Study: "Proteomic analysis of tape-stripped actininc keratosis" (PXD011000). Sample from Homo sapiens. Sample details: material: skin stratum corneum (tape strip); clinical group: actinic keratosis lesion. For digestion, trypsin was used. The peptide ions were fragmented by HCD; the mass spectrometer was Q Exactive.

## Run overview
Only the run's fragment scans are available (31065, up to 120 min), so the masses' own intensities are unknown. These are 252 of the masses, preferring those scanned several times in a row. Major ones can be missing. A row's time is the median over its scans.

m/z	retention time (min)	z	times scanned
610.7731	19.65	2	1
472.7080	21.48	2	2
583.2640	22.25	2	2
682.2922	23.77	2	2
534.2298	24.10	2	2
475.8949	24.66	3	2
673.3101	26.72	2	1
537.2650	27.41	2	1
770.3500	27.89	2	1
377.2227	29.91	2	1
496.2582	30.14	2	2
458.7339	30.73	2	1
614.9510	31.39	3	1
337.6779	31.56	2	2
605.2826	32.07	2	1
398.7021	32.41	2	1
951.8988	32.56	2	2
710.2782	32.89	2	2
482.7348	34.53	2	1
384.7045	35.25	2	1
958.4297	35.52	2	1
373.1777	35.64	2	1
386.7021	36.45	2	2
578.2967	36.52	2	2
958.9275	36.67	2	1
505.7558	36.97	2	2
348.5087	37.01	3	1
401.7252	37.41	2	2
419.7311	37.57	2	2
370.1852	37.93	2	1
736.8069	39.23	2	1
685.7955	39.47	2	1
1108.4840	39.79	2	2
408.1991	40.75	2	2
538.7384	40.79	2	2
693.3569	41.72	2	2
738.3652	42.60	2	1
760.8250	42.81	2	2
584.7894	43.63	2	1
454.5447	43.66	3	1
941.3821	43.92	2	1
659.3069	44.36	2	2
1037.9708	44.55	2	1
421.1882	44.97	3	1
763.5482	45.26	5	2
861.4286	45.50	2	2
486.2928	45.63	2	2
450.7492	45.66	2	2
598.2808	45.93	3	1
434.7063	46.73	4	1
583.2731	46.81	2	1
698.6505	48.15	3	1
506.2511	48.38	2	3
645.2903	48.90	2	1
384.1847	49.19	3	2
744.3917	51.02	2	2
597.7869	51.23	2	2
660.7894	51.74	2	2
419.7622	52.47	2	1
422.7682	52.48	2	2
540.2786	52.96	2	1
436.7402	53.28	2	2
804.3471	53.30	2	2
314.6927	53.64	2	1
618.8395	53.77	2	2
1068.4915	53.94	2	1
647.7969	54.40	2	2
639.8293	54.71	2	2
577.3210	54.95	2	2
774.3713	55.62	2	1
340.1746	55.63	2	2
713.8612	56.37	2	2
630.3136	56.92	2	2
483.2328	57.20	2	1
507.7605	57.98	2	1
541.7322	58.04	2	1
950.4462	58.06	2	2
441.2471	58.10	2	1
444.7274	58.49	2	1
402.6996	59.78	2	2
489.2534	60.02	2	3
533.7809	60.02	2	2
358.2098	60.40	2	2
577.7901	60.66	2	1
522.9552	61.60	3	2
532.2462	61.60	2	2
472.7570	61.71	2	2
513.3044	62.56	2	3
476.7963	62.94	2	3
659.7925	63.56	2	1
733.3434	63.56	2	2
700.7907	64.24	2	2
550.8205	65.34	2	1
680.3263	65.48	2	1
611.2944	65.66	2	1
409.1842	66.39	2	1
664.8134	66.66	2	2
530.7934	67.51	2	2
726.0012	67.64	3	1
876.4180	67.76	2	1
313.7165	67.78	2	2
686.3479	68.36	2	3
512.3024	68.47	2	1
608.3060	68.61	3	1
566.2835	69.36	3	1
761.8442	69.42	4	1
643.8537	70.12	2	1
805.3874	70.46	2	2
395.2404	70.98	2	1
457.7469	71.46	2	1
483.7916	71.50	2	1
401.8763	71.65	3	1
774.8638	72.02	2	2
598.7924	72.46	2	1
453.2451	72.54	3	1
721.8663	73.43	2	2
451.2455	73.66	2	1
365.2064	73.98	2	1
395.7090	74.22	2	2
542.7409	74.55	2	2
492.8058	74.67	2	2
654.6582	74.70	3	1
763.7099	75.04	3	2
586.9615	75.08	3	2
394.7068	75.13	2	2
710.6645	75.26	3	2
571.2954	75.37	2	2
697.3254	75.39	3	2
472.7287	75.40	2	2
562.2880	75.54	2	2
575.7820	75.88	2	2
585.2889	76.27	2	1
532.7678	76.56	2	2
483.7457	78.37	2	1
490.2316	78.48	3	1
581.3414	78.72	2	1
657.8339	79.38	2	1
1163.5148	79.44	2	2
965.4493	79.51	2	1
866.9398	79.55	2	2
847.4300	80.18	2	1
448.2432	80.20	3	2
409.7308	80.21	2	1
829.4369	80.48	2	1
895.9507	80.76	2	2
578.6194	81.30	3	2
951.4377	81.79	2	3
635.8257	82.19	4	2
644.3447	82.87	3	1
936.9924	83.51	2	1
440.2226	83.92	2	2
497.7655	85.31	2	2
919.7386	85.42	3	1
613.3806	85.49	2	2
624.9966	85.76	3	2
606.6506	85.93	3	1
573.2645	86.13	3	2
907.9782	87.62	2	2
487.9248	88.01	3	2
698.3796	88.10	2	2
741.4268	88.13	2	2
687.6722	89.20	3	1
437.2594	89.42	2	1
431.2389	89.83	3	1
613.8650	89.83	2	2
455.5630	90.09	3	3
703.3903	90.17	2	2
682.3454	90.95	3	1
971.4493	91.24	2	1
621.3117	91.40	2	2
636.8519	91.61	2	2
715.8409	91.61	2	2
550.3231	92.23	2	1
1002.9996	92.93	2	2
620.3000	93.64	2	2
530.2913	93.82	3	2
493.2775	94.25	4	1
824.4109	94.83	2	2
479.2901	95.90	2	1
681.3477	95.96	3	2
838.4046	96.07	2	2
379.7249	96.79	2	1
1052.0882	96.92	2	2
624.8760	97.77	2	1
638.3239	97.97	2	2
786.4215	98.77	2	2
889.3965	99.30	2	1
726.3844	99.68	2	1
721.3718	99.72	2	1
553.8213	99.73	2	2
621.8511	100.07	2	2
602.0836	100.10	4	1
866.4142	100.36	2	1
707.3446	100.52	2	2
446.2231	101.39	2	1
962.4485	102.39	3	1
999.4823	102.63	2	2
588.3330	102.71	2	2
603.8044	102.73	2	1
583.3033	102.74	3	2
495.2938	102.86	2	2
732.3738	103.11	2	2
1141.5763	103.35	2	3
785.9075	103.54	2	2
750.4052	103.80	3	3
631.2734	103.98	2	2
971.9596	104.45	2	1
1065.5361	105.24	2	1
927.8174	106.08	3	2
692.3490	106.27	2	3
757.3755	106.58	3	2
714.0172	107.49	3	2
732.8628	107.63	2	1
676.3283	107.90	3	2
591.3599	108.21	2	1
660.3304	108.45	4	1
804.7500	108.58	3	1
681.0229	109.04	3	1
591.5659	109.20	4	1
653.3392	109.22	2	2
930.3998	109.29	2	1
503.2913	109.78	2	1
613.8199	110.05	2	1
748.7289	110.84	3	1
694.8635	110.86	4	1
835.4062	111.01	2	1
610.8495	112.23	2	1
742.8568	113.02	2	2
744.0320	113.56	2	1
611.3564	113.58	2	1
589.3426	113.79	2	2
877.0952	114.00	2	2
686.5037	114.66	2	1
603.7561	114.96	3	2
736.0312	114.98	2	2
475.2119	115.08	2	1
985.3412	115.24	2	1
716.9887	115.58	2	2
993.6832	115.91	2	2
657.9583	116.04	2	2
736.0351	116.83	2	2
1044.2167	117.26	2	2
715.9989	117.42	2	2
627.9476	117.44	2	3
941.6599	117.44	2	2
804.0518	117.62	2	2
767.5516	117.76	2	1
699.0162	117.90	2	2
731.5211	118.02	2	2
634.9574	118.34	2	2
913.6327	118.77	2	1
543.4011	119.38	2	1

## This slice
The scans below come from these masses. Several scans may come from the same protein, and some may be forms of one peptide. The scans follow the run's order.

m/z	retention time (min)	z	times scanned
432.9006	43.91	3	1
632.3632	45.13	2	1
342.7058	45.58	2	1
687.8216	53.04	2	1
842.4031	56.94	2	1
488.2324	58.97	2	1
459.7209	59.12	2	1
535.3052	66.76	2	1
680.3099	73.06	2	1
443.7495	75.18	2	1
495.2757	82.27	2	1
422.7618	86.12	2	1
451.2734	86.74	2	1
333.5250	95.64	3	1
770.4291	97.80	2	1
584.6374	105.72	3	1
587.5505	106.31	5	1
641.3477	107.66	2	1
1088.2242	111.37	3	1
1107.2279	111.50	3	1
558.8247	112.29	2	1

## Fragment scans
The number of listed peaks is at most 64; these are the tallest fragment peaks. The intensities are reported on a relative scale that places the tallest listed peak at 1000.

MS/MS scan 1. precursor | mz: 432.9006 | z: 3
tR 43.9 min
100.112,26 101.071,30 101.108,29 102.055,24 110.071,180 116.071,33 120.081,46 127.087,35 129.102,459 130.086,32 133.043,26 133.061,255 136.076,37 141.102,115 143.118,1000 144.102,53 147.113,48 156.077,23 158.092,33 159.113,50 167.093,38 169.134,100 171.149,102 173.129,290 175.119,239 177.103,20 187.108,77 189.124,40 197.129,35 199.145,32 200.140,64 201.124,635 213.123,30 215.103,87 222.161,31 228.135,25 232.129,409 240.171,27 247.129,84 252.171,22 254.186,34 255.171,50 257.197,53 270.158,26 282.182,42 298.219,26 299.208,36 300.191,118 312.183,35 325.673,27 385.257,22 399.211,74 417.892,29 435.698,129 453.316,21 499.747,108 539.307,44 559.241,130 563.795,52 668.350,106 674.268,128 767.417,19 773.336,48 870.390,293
Fragment matches: 175.119 (y1 +R), 399.211 (y3 +SH), 559.241 (y4 +C[Carbamidomethyl]), 674.268 (y5 +D), 773.336 (y6 +V), 870.390 (y7 +P), 435.698 (y7^2), 499.747 (y8^2 +K), 563.795 (y9^2 +K), 299.208 (b2 +[Carbamidomethyl]-IK), 158.092 (y1-17), 282.182 (b2-17), 141.102 (b2-18^2), 143.118 (a1), 169.134 (PV-28 internal), 187.108 (VD-28 internal), 197.129 (PV internal), 215.103 (VD internal), 257.197 (KK internal), 453.316 (KKPV internal), 101.108 (imm(K)), 110.071 (imm(H)), 133.043 (imm(C(cam)))
Candidates:
#1 [Carbamidomethyl]-IKKPVDC[Carbamidomethyl]SHR, 0.80
Source protein: Alpha-2-macroglobulin-like protein 1 (A2ML1, A8K2U0), if the peptide is right

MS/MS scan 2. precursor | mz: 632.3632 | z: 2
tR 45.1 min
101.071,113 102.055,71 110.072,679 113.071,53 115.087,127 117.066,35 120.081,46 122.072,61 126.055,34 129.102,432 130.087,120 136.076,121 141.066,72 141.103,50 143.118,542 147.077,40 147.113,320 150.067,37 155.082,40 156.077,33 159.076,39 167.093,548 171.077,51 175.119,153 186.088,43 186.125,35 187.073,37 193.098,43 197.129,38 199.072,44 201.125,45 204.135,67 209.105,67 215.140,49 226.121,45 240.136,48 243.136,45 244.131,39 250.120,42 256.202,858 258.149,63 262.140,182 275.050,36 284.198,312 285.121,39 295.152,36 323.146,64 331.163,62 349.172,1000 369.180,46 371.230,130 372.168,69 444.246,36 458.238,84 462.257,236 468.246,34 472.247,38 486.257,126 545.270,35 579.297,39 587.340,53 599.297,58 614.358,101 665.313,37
Fragment matches: no assignments
Candidates: unknown

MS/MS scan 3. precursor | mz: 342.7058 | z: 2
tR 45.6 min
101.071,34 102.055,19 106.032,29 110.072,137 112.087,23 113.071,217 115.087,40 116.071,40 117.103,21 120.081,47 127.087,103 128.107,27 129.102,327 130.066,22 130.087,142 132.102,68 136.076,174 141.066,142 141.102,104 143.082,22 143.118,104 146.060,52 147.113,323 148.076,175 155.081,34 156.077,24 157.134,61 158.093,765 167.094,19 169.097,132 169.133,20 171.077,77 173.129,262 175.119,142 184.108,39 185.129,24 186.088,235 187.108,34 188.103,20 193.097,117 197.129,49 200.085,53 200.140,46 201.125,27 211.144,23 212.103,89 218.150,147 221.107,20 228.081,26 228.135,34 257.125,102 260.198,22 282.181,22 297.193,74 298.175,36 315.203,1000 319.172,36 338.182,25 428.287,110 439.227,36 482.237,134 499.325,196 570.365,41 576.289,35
Fragment matches: 147.113 (y1 +K), 218.150 (y2 +A), 315.203 (y3 +P), 428.287 (y4 +I), 499.325 (y5 +A), 570.365 (y6 +A), 186.088 (b2 +[Carbamidomethyl]-GA), 257.125 (b3 +A), 129.102 (y1-18), 130.087 (y1-17), 200.140 (y2-18), 201.125 (y2-17), 297.193 (y3-18), 298.175 (y3-17), 158.093 (a2), 115.087 (AA-28 internal), 141.102 (PA-28 internal), 143.082 (AA internal), 157.134 (AI-28 internal), 169.097 (PA internal), 185.129 (AI internal), 211.144 (IP internal), 282.181 (AIP internal)
Candidates:
#1 [Carbamidomethyl]-GAAIPAK, 0.90
Source protein: Nucleolin (NCL, P19338)

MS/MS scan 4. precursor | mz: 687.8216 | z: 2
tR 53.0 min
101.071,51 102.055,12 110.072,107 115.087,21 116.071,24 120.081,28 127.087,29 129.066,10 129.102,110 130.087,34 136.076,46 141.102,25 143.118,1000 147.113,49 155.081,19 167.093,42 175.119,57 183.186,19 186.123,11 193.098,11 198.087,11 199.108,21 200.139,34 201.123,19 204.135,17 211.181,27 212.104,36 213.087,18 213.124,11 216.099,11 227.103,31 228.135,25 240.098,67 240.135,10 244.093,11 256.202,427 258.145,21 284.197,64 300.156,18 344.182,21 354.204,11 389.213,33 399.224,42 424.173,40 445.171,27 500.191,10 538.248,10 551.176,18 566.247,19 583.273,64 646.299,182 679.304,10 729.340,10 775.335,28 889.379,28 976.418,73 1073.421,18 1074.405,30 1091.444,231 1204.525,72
Fragment matches: 147.113 (y1 +K), 389.213 (y4 +GGQ), 646.299 (y6 +PC[Carbamidomethyl]), 775.335 (y7 +E), 889.379 (y8 +N), 976.418 (y9 +S), 1091.444 (y10 +D), 1204.525 (y11 +L), 284.197 (b2 +[Carbamidomethyl]-IL), 399.224 (b3 +D), 729.340 (b6 +SNE), 129.102 (y1-18), 130.087 (y1-17), 258.145 (y2-17), 1073.421 (y10-18), 1074.405 (y10-17), 583.273 (b5-17), 143.118 (a1), 256.202 (a2), 679.304 (prec-17^2), 199.108 (EP-28 internal), 216.099 (NE-28 internal), 227.103 (EP internal), 244.093 (NE internal), 500.191 (PC[Carbamidomethyl]GGQ internal), 101.071 (imm(Q)), 102.055 (imm(E))
Candidates:
#1 [Carbamidomethyl]-ILDSNEPC[Carbamidomethyl]GGQK, 0.85
Source protein: Alpha-2-macroglobulin-like protein 1 (A2ML1, A8K2U0)

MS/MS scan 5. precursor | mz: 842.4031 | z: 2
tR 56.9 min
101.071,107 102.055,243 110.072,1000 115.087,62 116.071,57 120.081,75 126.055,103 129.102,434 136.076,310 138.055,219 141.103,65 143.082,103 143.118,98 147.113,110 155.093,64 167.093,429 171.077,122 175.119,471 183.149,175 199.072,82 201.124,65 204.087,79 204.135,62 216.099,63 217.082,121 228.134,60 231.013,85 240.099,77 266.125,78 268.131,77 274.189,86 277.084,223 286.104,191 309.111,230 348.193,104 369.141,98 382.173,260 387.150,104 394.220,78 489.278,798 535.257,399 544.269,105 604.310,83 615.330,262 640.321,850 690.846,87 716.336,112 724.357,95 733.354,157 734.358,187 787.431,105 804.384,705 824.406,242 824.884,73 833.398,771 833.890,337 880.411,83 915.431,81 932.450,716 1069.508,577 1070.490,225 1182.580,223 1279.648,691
Fragment matches: 175.119 (y1 +R), 274.189 (y2 +V), 489.278 (y4 +SQ), 604.310 (y5 +D), 733.354 (y6 +E), 804.384 (y7 +A), 932.450 (y8 +Q), 1069.508 (y9 +H), 535.257 (y9^2), 1182.580 (y10 +L), 1279.648 (y11 +P), 640.321 (y11^2), 690.846 (y12^2 +T), 734.358 (y13^2 +S), 217.082 (b2 +ES), 880.411 (b8), 915.431 (y8-17), 199.072 (b2-18), 286.104 (b3-18), 387.150 (b4-18), 102.055 (a1), 833.398 (prec-18^2), 833.890 (prec-17^2), 216.099 (SQ internal), 228.134 (QV internal), 266.125 (HQ internal), 101.071 (imm(Q)), 110.072 (imm(H))
Candidates:
#1 ESSTPLHQAEDSQVR, 0.99
Source protein: Alpha-2-macroglobulin-like protein 1 (A2ML1, A8K2U0)

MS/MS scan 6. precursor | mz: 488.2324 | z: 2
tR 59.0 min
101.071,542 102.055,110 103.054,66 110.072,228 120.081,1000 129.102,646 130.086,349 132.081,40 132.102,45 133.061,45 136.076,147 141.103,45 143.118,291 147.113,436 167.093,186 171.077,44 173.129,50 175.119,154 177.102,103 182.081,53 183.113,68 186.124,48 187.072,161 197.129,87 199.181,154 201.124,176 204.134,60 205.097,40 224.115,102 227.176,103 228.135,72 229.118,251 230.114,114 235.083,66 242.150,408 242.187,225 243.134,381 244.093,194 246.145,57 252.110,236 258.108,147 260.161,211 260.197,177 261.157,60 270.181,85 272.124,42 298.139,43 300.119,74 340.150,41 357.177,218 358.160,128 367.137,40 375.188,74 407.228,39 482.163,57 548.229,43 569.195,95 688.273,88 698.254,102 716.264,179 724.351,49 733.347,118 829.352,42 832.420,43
Fragment matches: 147.113 (y1 +K), 260.197 (y2 +L), 724.351 (y6), 252.110 (b2 +[Carbamidomethyl]-GH), 367.137 (b3 +D), 482.163 (b4 +D), 569.195 (b5 +S), 716.264 (b6 +F), 829.352 (b7 +L), 129.102 (y1-18), 130.086 (y1-17), 242.187 (y2-18), 698.254 (b6-18), 224.115 (a2), 688.273 (a6), 110.072 (imm(H)), 120.081 (imm(F))
Candidates:
#1 [Carbamidomethyl]-GHDDSFLK, 0.40
#2 GH[Carbamidomethyl]DDSFLK, 0.35
The site of the modification is ambiguous.
Source protein: Alpha-2-macroglobulin-like protein 1 (A2ML1, A8K2U0), if the peptide is right

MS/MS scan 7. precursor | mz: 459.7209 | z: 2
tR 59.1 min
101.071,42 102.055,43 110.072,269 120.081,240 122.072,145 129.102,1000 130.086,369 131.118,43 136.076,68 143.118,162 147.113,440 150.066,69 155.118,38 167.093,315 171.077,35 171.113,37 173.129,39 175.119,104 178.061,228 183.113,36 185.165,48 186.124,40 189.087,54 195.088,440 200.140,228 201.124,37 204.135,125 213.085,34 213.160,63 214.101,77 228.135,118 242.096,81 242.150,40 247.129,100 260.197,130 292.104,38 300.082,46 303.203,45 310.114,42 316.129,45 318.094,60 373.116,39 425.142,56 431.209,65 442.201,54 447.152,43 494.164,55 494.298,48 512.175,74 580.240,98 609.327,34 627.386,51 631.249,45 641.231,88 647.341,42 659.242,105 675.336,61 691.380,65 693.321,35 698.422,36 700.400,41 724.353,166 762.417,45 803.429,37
Fragment matches: 147.113 (y1 +K), 260.197 (y2 +L), 494.298 (y4 +SF), 609.327 (y5 +D), 724.353 (y6 +D), 431.209 (y7^2 +H), 195.088 (b2 +GH), 310.114 (b3 +D), 425.142 (b4 +D), 512.175 (b5 +S), 659.242 (b6 +F), 129.102 (y1-18), 130.086 (y1-17), 292.104 (b3-18), 494.164 (b5-18), 641.231 (b6-18), 167.093 (a2), 631.249 (a6), 300.082 (DDS-18 internal), 318.094 (DDS internal), 110.072 (imm(H)), 120.081 (imm(F))
Candidates:
#1 GHDDSFLK, 0.99
Source protein: Alpha-2-macroglobulin-like protein 1 (A2ML1, A8K2U0)

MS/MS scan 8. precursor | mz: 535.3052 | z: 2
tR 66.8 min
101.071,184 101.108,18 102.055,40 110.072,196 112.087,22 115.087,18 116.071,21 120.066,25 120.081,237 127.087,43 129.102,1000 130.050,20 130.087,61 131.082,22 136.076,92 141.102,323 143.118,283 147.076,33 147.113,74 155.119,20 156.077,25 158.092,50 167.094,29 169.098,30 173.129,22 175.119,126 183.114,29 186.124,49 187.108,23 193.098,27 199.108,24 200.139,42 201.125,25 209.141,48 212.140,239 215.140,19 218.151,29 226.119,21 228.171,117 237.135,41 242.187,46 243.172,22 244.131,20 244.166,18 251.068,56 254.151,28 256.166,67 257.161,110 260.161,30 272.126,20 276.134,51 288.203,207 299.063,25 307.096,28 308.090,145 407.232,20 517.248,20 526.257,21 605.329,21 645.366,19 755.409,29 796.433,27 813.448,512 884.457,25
Fragment matches: 175.119 (y1 +R), 288.203 (y2 +L), 813.448 (y7), 407.232 (y7^2), 257.161 (b2 +[Carbamidomethyl]-AK), 158.092 (y1-17), 101.071 (a1), 101.108 (imm(K)), 102.055 (imm(E)), 112.087 (imm(R-17))
Candidates:
#1 [Carbamidomethyl]-AKPALEDLR, 0.40
Source protein: Apolipoprotein A-I (APOA1, P02647), if the peptide is right

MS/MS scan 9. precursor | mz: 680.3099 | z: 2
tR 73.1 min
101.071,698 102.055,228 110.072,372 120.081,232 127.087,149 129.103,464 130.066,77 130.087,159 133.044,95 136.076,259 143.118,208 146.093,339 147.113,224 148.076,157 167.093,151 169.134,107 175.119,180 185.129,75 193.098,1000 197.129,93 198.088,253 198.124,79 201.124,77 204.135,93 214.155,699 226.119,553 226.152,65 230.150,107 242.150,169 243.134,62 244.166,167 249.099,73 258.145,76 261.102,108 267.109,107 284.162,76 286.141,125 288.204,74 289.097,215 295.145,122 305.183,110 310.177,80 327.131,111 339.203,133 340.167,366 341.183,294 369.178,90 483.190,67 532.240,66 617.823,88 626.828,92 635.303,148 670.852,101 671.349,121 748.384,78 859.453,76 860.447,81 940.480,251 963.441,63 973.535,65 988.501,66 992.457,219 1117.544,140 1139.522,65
Fragment matches: 147.113 (y1 +K), 204.135 (y2 +G), 305.183 (y3 +T), 635.303 (y6 +SQD), 748.384 (y7 +I), 992.457 (y9 +DE), 1139.522 (y10 +F), 483.190 (b3 +[Carbamidomethyl]-YFD), 129.103 (y1-18), 130.087 (y1-17), 193.098 (a1), 340.167 (a2), 101.071 (imm(Q)), 102.055 (imm(E)), 120.081 (imm(F)), 136.076 (imm(Y))
Candidates:
#1 [Carbamidomethyl]-YFDEISQDTGK, 0.75
Source protein: Eukaryotic peptide chain release factor subunit 1 (ETF1, P62495), if the peptide is right

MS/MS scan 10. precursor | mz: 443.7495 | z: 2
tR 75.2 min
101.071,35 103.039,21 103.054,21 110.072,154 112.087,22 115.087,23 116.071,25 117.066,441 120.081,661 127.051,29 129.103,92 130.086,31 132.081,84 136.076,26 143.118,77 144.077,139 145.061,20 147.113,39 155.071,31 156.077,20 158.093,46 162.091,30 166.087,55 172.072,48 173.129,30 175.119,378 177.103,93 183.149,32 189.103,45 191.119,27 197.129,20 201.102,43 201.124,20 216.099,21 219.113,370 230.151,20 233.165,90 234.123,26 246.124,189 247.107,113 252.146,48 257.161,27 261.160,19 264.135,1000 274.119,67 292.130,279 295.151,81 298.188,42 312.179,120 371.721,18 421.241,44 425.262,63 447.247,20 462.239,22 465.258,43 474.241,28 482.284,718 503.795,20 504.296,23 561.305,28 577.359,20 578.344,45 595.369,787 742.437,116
Fragment matches: 175.119 (y1 +R), 312.179 (y2 +H), 425.262 (y3 +I), 482.284 (y4 +G), 595.369 (y5 +L), 298.188 (y5^2), 742.437 (y6 +F), 371.721 (y6^2), 145.061 (b1 +[Carbamidomethyl]-S), 292.130 (b2 +F), 462.239 (b4 +LG), 158.093 (y1-17), 295.151 (y2-17), 465.258 (y4-17), 578.344 (y5-17), 274.119 (b2-18), 117.066 (a1), 264.135 (a2), 233.165 (FL-28 internal), 261.160 (FL internal), 110.072 (imm(H)), 112.087 (imm(R-17)), 120.081 (imm(F))
Candidates:
#1 [Carbamidomethyl]-SFLGIHR, 0.85
Source protein: Alpha-2-macroglobulin-like protein 1 (A2ML1, A8K2U0)

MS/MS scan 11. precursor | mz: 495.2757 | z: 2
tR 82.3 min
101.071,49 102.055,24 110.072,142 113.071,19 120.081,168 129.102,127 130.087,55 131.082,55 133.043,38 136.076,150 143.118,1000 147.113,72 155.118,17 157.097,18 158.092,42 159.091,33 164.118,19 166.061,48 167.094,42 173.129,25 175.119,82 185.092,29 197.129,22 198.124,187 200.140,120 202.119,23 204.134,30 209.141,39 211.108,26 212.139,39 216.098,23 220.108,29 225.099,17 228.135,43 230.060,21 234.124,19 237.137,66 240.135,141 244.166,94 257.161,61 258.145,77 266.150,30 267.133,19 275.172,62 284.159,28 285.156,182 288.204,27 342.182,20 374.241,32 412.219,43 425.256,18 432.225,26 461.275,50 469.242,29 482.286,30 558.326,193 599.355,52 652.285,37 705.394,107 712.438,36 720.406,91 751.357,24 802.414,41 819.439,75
Fragment matches: 147.113 (y1 +K), 275.172 (y2 +Q), 374.241 (y3 +V), 461.275 (y4 +S), 558.326 (y5 +P), 705.394 (y6 +F), 819.439 (y7 +N), 285.156 (b2 +[Carbamidomethyl]-LN), 432.225 (b3 +F), 129.102 (y1-18), 130.087 (y1-17), 258.145 (y2-17), 802.414 (y7-17), 143.118 (a1), 257.161 (a2), 157.097 (PS-28 internal), 185.092 (PS internal), 200.140 (VQ-28 internal), 228.135 (VQ internal), 266.150 (PSV-18 internal), 284.159 (PSV internal), 412.219 (PSVQ internal), 101.071 (imm(Q)), 120.081 (imm(F))
Candidates:
#1 [Carbamidomethyl]-LNFPSVQK, 0.85
Source protein: Alpha-2-macroglobulin-like protein 1 (A2ML1, A8K2U0)

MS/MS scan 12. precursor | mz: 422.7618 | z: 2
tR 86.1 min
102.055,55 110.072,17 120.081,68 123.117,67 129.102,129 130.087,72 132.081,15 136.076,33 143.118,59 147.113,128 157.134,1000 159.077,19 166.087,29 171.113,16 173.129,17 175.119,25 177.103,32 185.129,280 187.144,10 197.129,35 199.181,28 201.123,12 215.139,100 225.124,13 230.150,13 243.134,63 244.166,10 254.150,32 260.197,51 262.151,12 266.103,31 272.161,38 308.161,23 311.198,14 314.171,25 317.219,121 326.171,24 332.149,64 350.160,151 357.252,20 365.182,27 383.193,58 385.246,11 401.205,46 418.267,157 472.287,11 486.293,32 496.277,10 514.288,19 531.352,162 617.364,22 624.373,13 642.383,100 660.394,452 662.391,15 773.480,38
Fragment matches: 147.113 (y1 +K), 260.197 (y2 +L), 317.219 (y3 +G), 418.267 (y4 +T), 531.352 (y5 +L), 660.394 (y6 +E), 773.480 (y7 +L), 185.129 (b2 +AL), 314.171 (b3 +E), 129.102 (y1-18), 130.087 (y1-17), 201.123 (y4-17^2), 642.383 (y6-18), 157.134 (a2), 143.118 (GL-28 internal), 159.077 (TG internal), 171.113 (GL internal), 187.144 (LT-28 internal), 197.129 (LT-18 internal), 215.139 (LT internal), 225.124 (LE-18 internal), 243.134 (LE internal), 254.150 (LTG-18 internal), 272.161 (LTG internal), 385.246 (LTGL internal), 401.205 (ELTG internal), 102.055 (imm(E))
Candidates:
#1 ALELTGLK, 0.99
Source protein: Nucleolin (NCL, P19338)

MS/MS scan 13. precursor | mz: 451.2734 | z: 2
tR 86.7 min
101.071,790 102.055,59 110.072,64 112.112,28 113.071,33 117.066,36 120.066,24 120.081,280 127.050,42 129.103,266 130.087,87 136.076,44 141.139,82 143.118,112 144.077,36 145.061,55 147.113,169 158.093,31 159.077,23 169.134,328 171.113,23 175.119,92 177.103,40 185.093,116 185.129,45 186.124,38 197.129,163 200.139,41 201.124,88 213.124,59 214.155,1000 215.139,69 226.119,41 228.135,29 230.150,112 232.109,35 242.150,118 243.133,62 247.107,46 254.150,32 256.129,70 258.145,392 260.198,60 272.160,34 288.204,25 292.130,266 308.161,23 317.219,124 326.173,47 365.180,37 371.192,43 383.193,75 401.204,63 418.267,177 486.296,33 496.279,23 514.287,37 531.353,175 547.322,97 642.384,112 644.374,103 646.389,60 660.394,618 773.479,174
Against scan 12, this peptide measures about 57.02 Da heavier. Recurring here: scan 12's y1, y2, y3, y4, y5, y6 and y7. Shifted by that mass: that scan's b2 to 242.150, b3 to 371.192.
Fragment matches: 147.113 (y1 +K), 260.198 (y2 +L), 317.219 (y3 +G), 418.267 (y4 +T), 531.353 (y5 +L), 660.394 (y6 +E), 773.479 (y7 +L), 242.150 (b2 +[Carbamidomethyl]-AL), 371.192 (b3 +E), 129.103 (y1-18), 130.087 (y1-17), 201.124 (y4-17^2), 642.384 (y6-18), 101.071 (a1), 214.155 (a2), 143.118 (GL-28 internal), 159.077 (TG internal), 171.113 (GL internal), 197.129 (LT-18 internal), 215.139 (LT internal), 243.133 (LE internal), 254.150 (LTG-18 internal), 272.160 (LTG internal), 401.204 (ELTG internal), 102.055 (imm(E))
Candidates:
#1 [Carbamidomethyl]-ALELTGLK, 0.85
Source protein: Nucleolin (NCL, P19338)

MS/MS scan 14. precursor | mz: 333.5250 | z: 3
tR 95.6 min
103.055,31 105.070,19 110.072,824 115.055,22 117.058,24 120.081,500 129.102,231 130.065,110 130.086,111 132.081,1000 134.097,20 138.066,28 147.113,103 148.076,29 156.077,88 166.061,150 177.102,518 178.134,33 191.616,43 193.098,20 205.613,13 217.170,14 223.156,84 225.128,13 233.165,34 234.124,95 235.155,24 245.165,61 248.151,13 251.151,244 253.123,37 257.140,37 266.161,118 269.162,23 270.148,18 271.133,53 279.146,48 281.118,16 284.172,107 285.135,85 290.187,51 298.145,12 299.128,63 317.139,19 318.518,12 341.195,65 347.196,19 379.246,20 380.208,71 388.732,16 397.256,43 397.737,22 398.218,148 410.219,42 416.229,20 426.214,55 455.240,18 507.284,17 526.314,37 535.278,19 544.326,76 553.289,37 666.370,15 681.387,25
Fragment matches: 147.113 (y1 +K), 284.172 (y2 +H), 397.256 (y3 +L), 544.326 (y4 +F), 681.387 (y5 +H), 341.195 (y5^2), 397.737 (y6^2 +I), 455.240 (b3 +[Carbamidomethyl]-FIH), 129.102 (y1-18), 130.086 (y1-17), 266.161 (y2-18), 379.246 (y3-18), 526.314 (y4-18), 177.102 (a1), 290.187 (a2), 223.156 (IH-28 internal), 251.151 (IH internal), 257.140 (HF-28 internal), 285.135 (HF internal), 398.218 (IHF internal), 535.278 (HFLH internal), 110.072 (imm(H)), 120.081 (imm(F))
Candidates:
#1 [Carbamidomethyl]-FIHFLHK, 0.70
Source protein: F-box only protein 50 (NCCRP1, Q6ZVX7), if the peptide is right

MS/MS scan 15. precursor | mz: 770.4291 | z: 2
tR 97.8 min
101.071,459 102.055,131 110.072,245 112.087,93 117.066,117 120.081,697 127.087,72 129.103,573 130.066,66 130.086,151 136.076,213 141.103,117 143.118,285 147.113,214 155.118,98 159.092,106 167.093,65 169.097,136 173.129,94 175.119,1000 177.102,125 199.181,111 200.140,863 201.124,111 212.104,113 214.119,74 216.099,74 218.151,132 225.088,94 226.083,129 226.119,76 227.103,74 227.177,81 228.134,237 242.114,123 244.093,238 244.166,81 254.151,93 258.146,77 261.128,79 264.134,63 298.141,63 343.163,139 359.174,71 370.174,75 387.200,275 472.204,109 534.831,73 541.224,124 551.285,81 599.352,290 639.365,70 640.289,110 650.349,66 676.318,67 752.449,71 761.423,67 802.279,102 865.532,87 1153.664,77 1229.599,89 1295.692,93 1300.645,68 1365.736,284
Fragment matches: 175.119 (y1 +R), 387.200 (y3 +PD), 534.831 (y9^2), 599.352 (y10^2 +E), 228.134 (b2 +[Carbamidomethyl]-AV), 343.163 (b3 +D), 472.204 (b4 +E), 1153.664 (b10), 1365.736 (b12 +PD), 370.174 (y3-17), 752.449 (y6-17), 865.532 (y7-17), 1295.692 (y11-17), 541.224 (b5-18), 640.289 (b6-18), 101.071 (a1), 200.140 (a2), 761.423 (prec-18^2), 199.181 (LL-28 internal), 227.177 (LL internal), 102.055 (imm(E)), 112.087 (imm(R-17))
Candidates:
#1 [Carbamidomethyl]-AVDESVLLLRPDR, 0.35
Source protein: Alpha-2-macroglobulin-like protein 1 (A2ML1, A8K2U0), if the peptide is right

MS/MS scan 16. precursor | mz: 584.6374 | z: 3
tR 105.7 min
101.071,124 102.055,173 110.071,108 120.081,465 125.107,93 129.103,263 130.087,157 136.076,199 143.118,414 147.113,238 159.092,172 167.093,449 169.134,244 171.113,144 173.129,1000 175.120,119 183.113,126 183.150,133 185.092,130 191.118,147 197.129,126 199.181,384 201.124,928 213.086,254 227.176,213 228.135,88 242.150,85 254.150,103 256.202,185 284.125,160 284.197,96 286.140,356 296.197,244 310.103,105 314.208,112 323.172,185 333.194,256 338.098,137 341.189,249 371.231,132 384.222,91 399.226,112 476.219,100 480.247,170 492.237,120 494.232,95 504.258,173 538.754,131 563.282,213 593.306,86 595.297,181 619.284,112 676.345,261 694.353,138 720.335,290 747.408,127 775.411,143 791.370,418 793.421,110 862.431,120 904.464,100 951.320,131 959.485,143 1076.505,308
Fragment matches: 147.113 (y1 +K), 333.194 (y2 +W), 563.282 (y4 +TE), 747.408 (y6 +AI), 862.431 (y7 +D), 959.485 (y8 +P), 480.247 (y8^2), 494.232 (b4), 593.306 (b5 +V), 694.353 (b6 +T), 793.421 (b7 +V), 129.103 (y1-18), 130.087 (y1-17), 676.345 (b6-18), 775.411 (b7-18), 102.055 (a1), 284.125 (PDA internal), 110.071 (imm(H)), 159.092 (imm(W))
Candidates:
#1 EAVH[Carbamidomethyl]VTVPDAITEWK, 0.40
#2 [Carbamidomethyl]-EAVHVTVPDAITEWK, 0.25
#3 E[Carbamidomethyl]AVHVTVPDAITEWK, 0.05
The site of the modification is ambiguous.
Source protein: Alpha-2-macroglobulin-like protein 1 (A2ML1, A8K2U0), if the peptide is right

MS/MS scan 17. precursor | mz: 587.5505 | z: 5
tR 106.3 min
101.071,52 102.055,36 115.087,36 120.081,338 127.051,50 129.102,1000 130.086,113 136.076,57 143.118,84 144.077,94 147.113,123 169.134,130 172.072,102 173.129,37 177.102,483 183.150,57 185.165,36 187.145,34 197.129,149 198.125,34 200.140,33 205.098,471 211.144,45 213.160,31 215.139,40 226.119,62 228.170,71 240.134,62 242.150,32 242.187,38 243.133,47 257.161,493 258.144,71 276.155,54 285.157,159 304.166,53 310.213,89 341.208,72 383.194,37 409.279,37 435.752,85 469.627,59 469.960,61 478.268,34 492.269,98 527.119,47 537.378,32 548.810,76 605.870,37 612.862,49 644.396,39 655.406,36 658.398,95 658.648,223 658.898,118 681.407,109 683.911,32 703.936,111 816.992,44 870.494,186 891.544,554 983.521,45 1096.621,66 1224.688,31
Fragment matches: 147.113 (y1 +K), 276.155 (y2 +E), 644.396 (y6), 605.870 (y11^2), 655.406 (y12^2 +V), 703.936 (y13^2 +P), 469.627 (y13^3), 205.098 (b2 +GF), 304.166 (b3 +V), 870.494 (b8), 435.752 (b8^2), 129.102 (y1-18), 130.086 (y1-17), 258.144 (y2-18), 177.102 (a2), 310.213 (PVL internal), 383.194 (PEGV internal), 409.279 (PVLV internal), 537.378 (PVLVK internal), 101.071 (imm(Q)), 102.055 (imm(E)), 120.081 (imm(F)), 469.960 (y13^3 13C)
Candidates:
#1 GFVPQKGRSDTLIKPVLVKPEGVLVEK, 0.90
Source protein: Alpha-2-macroglobulin-like protein 1 (A2ML1, A8K2U0)

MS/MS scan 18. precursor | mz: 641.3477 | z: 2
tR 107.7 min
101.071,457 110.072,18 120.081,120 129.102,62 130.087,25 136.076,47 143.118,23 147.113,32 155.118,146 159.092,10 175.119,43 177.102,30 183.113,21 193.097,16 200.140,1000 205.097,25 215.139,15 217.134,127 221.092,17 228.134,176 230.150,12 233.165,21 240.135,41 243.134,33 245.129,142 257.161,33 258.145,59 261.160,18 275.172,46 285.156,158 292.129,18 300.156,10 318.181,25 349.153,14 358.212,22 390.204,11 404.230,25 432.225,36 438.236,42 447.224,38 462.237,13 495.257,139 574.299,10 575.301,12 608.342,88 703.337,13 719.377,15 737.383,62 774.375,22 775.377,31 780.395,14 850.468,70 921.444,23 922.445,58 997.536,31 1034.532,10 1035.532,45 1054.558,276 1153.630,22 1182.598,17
Fragment matches: 147.113 (y1 +K), 275.172 (y2 +Q), 438.236 (y3 +Y), 495.257 (y4 +G), 608.342 (y5 +I), 737.383 (y6 +E), 850.468 (y7 +L), 997.536 (y8 +F), 1054.558 (y9 +G), 1153.630 (y10 +V), 228.134 (b2 +[Carbamidomethyl]-AV), 285.156 (b3 +G), 432.225 (b4 +F), 129.102 (y1-18), 130.087 (y1-17), 258.145 (y2-17), 719.377 (y6-18), 101.071 (a1), 200.140 (a2), 257.161 (a3), 404.230 (a4), 177.102 (GF-28 internal), 193.097 (GY-28 internal), 205.097 (GF internal), 215.139 (LE-28 internal), 221.092 (GY internal), 233.165 (FL-28 internal), 243.134 (LE internal), 261.160 (FL internal), 292.129 (YQ internal), 300.156 (EIG internal), 318.181 (GFL internal), 349.153 (GYQ internal), 390.204 (FLE internal), 447.224 (GFLE internal), 462.237 (IGYQ internal), 120.081 (imm(F)), 136.076 (imm(Y))
Candidates:
#1 [Carbamidomethyl]-AVGFLEIGYQK, 0.90
Source protein: Alpha-2-macroglobulin-like protein 1 (A2ML1, A8K2U0)

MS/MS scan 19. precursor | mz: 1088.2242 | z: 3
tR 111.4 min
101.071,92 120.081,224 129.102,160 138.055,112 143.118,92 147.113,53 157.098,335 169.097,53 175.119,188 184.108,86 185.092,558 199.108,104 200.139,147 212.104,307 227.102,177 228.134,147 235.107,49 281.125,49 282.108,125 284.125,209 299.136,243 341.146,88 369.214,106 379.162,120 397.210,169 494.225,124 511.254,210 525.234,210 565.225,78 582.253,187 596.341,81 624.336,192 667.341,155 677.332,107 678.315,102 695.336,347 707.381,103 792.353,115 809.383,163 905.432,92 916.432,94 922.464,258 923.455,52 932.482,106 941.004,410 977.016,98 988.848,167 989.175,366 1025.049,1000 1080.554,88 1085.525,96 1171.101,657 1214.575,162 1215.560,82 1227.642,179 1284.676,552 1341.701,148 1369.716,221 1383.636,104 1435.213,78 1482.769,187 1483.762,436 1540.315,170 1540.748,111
Fragment matches: 175.119 (y1 +R), 707.381 (y6), 941.004 (y17^2), 1025.049 (y19^2 +PA), 1171.101 (y21^2 +YE), 1227.642 (y22^2 +I), 1284.676 (y23^2 +N), 1369.716 (y25^2 +GI), 1482.769 (y27^2 +PE), 988.848 (y27^3), 185.092 (b2 +SP), 299.136 (b3 +N), 525.234 (b5 +PE), 582.253 (b6 +G), 695.336 (b7 +I), 809.383 (b8 +N), 922.464 (b9 +I), 1085.525 (b10 +Y), 1214.575 (b11 +E), 932.482 (y8-17), 1080.554 (y20-18^2), 281.125 (b3-18), 282.108 (b3-17), 379.162 (b4-17), 565.225 (b6-17), 677.332 (b7-18), 678.315 (b7-17), 792.353 (b8-17), 905.432 (b9-17), 157.098 (a2), 667.341 (a7), 169.097 (PA internal), 184.108 (PN-28 internal), 199.108 (PT internal), 200.139 (IN-28 internal), 212.104 (PN internal), 227.102 (PE internal), 228.134 (IN internal), 284.125 (PEG internal), 341.146 (NPE internal), 397.210 (PEGI internal), 511.254 (PEGIN internal), 624.336 (PEGINI internal), 101.071 (imm(Q)), 120.081 (imm(F)), 989.175 (y27^3 13C)
Candidates:
#1 SPNPEGINIYEPAPPTGPTQRPLETLGNFR, 0.90
Source protein: F-box only protein 50 (NCCRP1, Q6ZVX7)

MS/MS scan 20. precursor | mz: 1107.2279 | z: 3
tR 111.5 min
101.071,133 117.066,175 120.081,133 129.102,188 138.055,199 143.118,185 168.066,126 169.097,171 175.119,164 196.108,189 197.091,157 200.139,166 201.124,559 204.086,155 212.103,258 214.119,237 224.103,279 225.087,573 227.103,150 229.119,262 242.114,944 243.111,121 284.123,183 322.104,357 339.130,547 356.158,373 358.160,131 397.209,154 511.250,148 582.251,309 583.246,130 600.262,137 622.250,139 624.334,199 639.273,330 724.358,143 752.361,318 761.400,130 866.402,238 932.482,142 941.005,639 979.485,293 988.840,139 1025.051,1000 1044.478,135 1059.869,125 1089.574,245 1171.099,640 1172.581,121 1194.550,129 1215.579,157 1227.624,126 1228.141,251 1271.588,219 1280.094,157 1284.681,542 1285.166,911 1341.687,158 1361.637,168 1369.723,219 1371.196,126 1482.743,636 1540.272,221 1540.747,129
Fragment matches: 175.119 (y1 +R), 941.005 (y17^2), 1025.051 (y19^2 +PA), 1089.574 (y20^2 +E), 1171.099 (y21^2 +Y), 1284.681 (y23^2 +NI), 1369.723 (y25^2 +GI), 1482.743 (y27^2 +PE), 988.840 (y27^3), 242.114 (b2 +[Carbamidomethyl]-SP), 356.158 (b3 +N), 582.251 (b5 +PE), 639.273 (b6 +G), 752.361 (b7 +I), 866.402 (b8 +N), 979.485 (b9 +I), 1271.588 (b11 +YE), 932.482 (y8-17), 224.103 (b2-18), 339.130 (b3-17), 622.250 (b6-17), 117.066 (a1), 214.119 (a2), 724.358 (a7), 169.097 (PA internal), 212.103 (PN internal), 227.103 (PE internal), 284.123 (PEG internal), 397.209 (PEGI internal), 511.250 (PEGIN internal), 624.334 (PEGINI internal), 101.071 (imm(Q)), 120.081 (imm(F))
Candidates:
#1 [Carbamidomethyl]-SPNPEGINIYEPAPPTGPTQRPLETLGNFR, 0.40
Source protein: F-box only protein 50 (NCCRP1, Q6ZVX7), if the peptide is right

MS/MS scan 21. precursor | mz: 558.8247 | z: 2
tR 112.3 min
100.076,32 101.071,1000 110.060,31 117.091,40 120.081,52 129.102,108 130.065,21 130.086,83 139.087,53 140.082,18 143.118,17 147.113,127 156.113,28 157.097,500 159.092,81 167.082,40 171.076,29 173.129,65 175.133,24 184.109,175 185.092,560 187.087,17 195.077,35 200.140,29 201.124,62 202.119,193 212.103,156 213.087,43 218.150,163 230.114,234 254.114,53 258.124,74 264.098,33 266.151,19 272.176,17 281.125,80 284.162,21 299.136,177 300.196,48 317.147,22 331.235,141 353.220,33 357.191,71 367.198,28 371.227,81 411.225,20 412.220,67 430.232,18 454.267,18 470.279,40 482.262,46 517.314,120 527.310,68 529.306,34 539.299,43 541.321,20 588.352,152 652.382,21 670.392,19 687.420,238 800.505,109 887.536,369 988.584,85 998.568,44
Fragment matches: 147.113 (y1 +K), 218.150 (y2 +A), 331.235 (y3 +L), 517.314 (y4 +W), 588.352 (y5 +A), 687.420 (y6 +V), 800.505 (y7 +I), 887.536 (y8 +S), 988.584 (y9 +T), 230.114 (b2 +[Carbamidomethyl]-AT), 317.147 (b3 +S), 430.232 (b4 +I), 129.102 (y1-18), 130.086 (y1-17), 200.140 (y2-18), 201.124 (y2-17), 670.392 (y6-17), 212.103 (b2-18), 299.136 (b3-18), 412.220 (b4-18), 101.071 (a1), 202.119 (a2), 258.124 (AW internal), 357.191 (VAW internal), 371.227 (SIVA internal), 470.279 (IVAW internal), 159.092 (imm(W))
Candidates:
#1 [Carbamidomethyl]-ATSIVAWLAK, 0.85
Source protein: Alpha-2-macroglobulin-like protein 1 (A2ML1, A8K2U0)

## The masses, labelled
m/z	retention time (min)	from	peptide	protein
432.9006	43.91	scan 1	[Carbamidomethyl]-IKKPVDC[Carbamidomethyl]SHR (uncertain)	A2ML1, if the peptide is right
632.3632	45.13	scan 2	unknown	-
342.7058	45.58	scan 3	[Carbamidomethyl]-GAAIPAK	NCL
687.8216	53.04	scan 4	[Carbamidomethyl]-ILDSNEPC[Carbamidomethyl]GGQK	A2ML1
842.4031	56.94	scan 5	ESSTPLHQAEDSQVR	A2ML1
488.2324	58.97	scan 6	[Carbamidomethyl]-GHDDSFLK (only a guess)	A2ML1, if the peptide is right
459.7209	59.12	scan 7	GHDDSFLK	A2ML1
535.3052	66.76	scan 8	[Carbamidomethyl]-AKPALEDLR (only a guess)	APOA1, if the peptide is right
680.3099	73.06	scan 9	[Carbamidomethyl]-YFDEISQDTGK (uncertain)	ETF1, if the peptide is right
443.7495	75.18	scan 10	[Carbamidomethyl]-SFLGIHR	A2ML1
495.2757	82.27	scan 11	[Carbamidomethyl]-LNFPSVQK	A2ML1
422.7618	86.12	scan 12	ALELTGLK	NCL
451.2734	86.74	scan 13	[Carbamidomethyl]-ALELTGLK	NCL
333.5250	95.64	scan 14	[Carbamidomethyl]-FIHFLHK (uncertain)	NCCRP1, if the peptide is right
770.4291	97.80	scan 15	[Carbamidomethyl]-AVDESVLLLRPDR (only a guess)	A2ML1, if the peptide is right
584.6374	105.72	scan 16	EAVH[Carbamidomethyl]VTVPDAITEWK (only a guess)	A2ML1, if the peptide is right
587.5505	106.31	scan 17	GFVPQKGRSDTLIKPVLVKPEGVLVEK	A2ML1
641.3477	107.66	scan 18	[Carbamidomethyl]-AVGFLEIGYQK	A2ML1
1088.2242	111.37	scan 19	SPNPEGINIYEPAPPTGPTQRPLETLGNFR	NCCRP1
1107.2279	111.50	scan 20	[Carbamidomethyl]-SPNPEGINIYEPAPPTGPTQRPLETLGNFR (only a guess)	NCCRP1, if the peptide is right
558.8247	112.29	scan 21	[Carbamidomethyl]-ATSIVAWLAK	A2ML1

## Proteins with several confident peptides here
- Scans 3, 12 and 13: 2 peptides of Nucleolin (NCL, P19338). These scans cover residues 126-132 and 363-370 of its 710 residues.
- Scans 4, 5, 7, 10, 11, 17, 18 and 21: 8 peptides of Alpha-2-macroglobulin-like protein 1 (A2ML1, A8K2U0). These scans cover residues 31-38, 365-372, 451-457, 716-730, 874-912, 1002-1012 and 1218-1227 of its 1454 residues. Scans 1, 6, 15 and 16 may belong here too.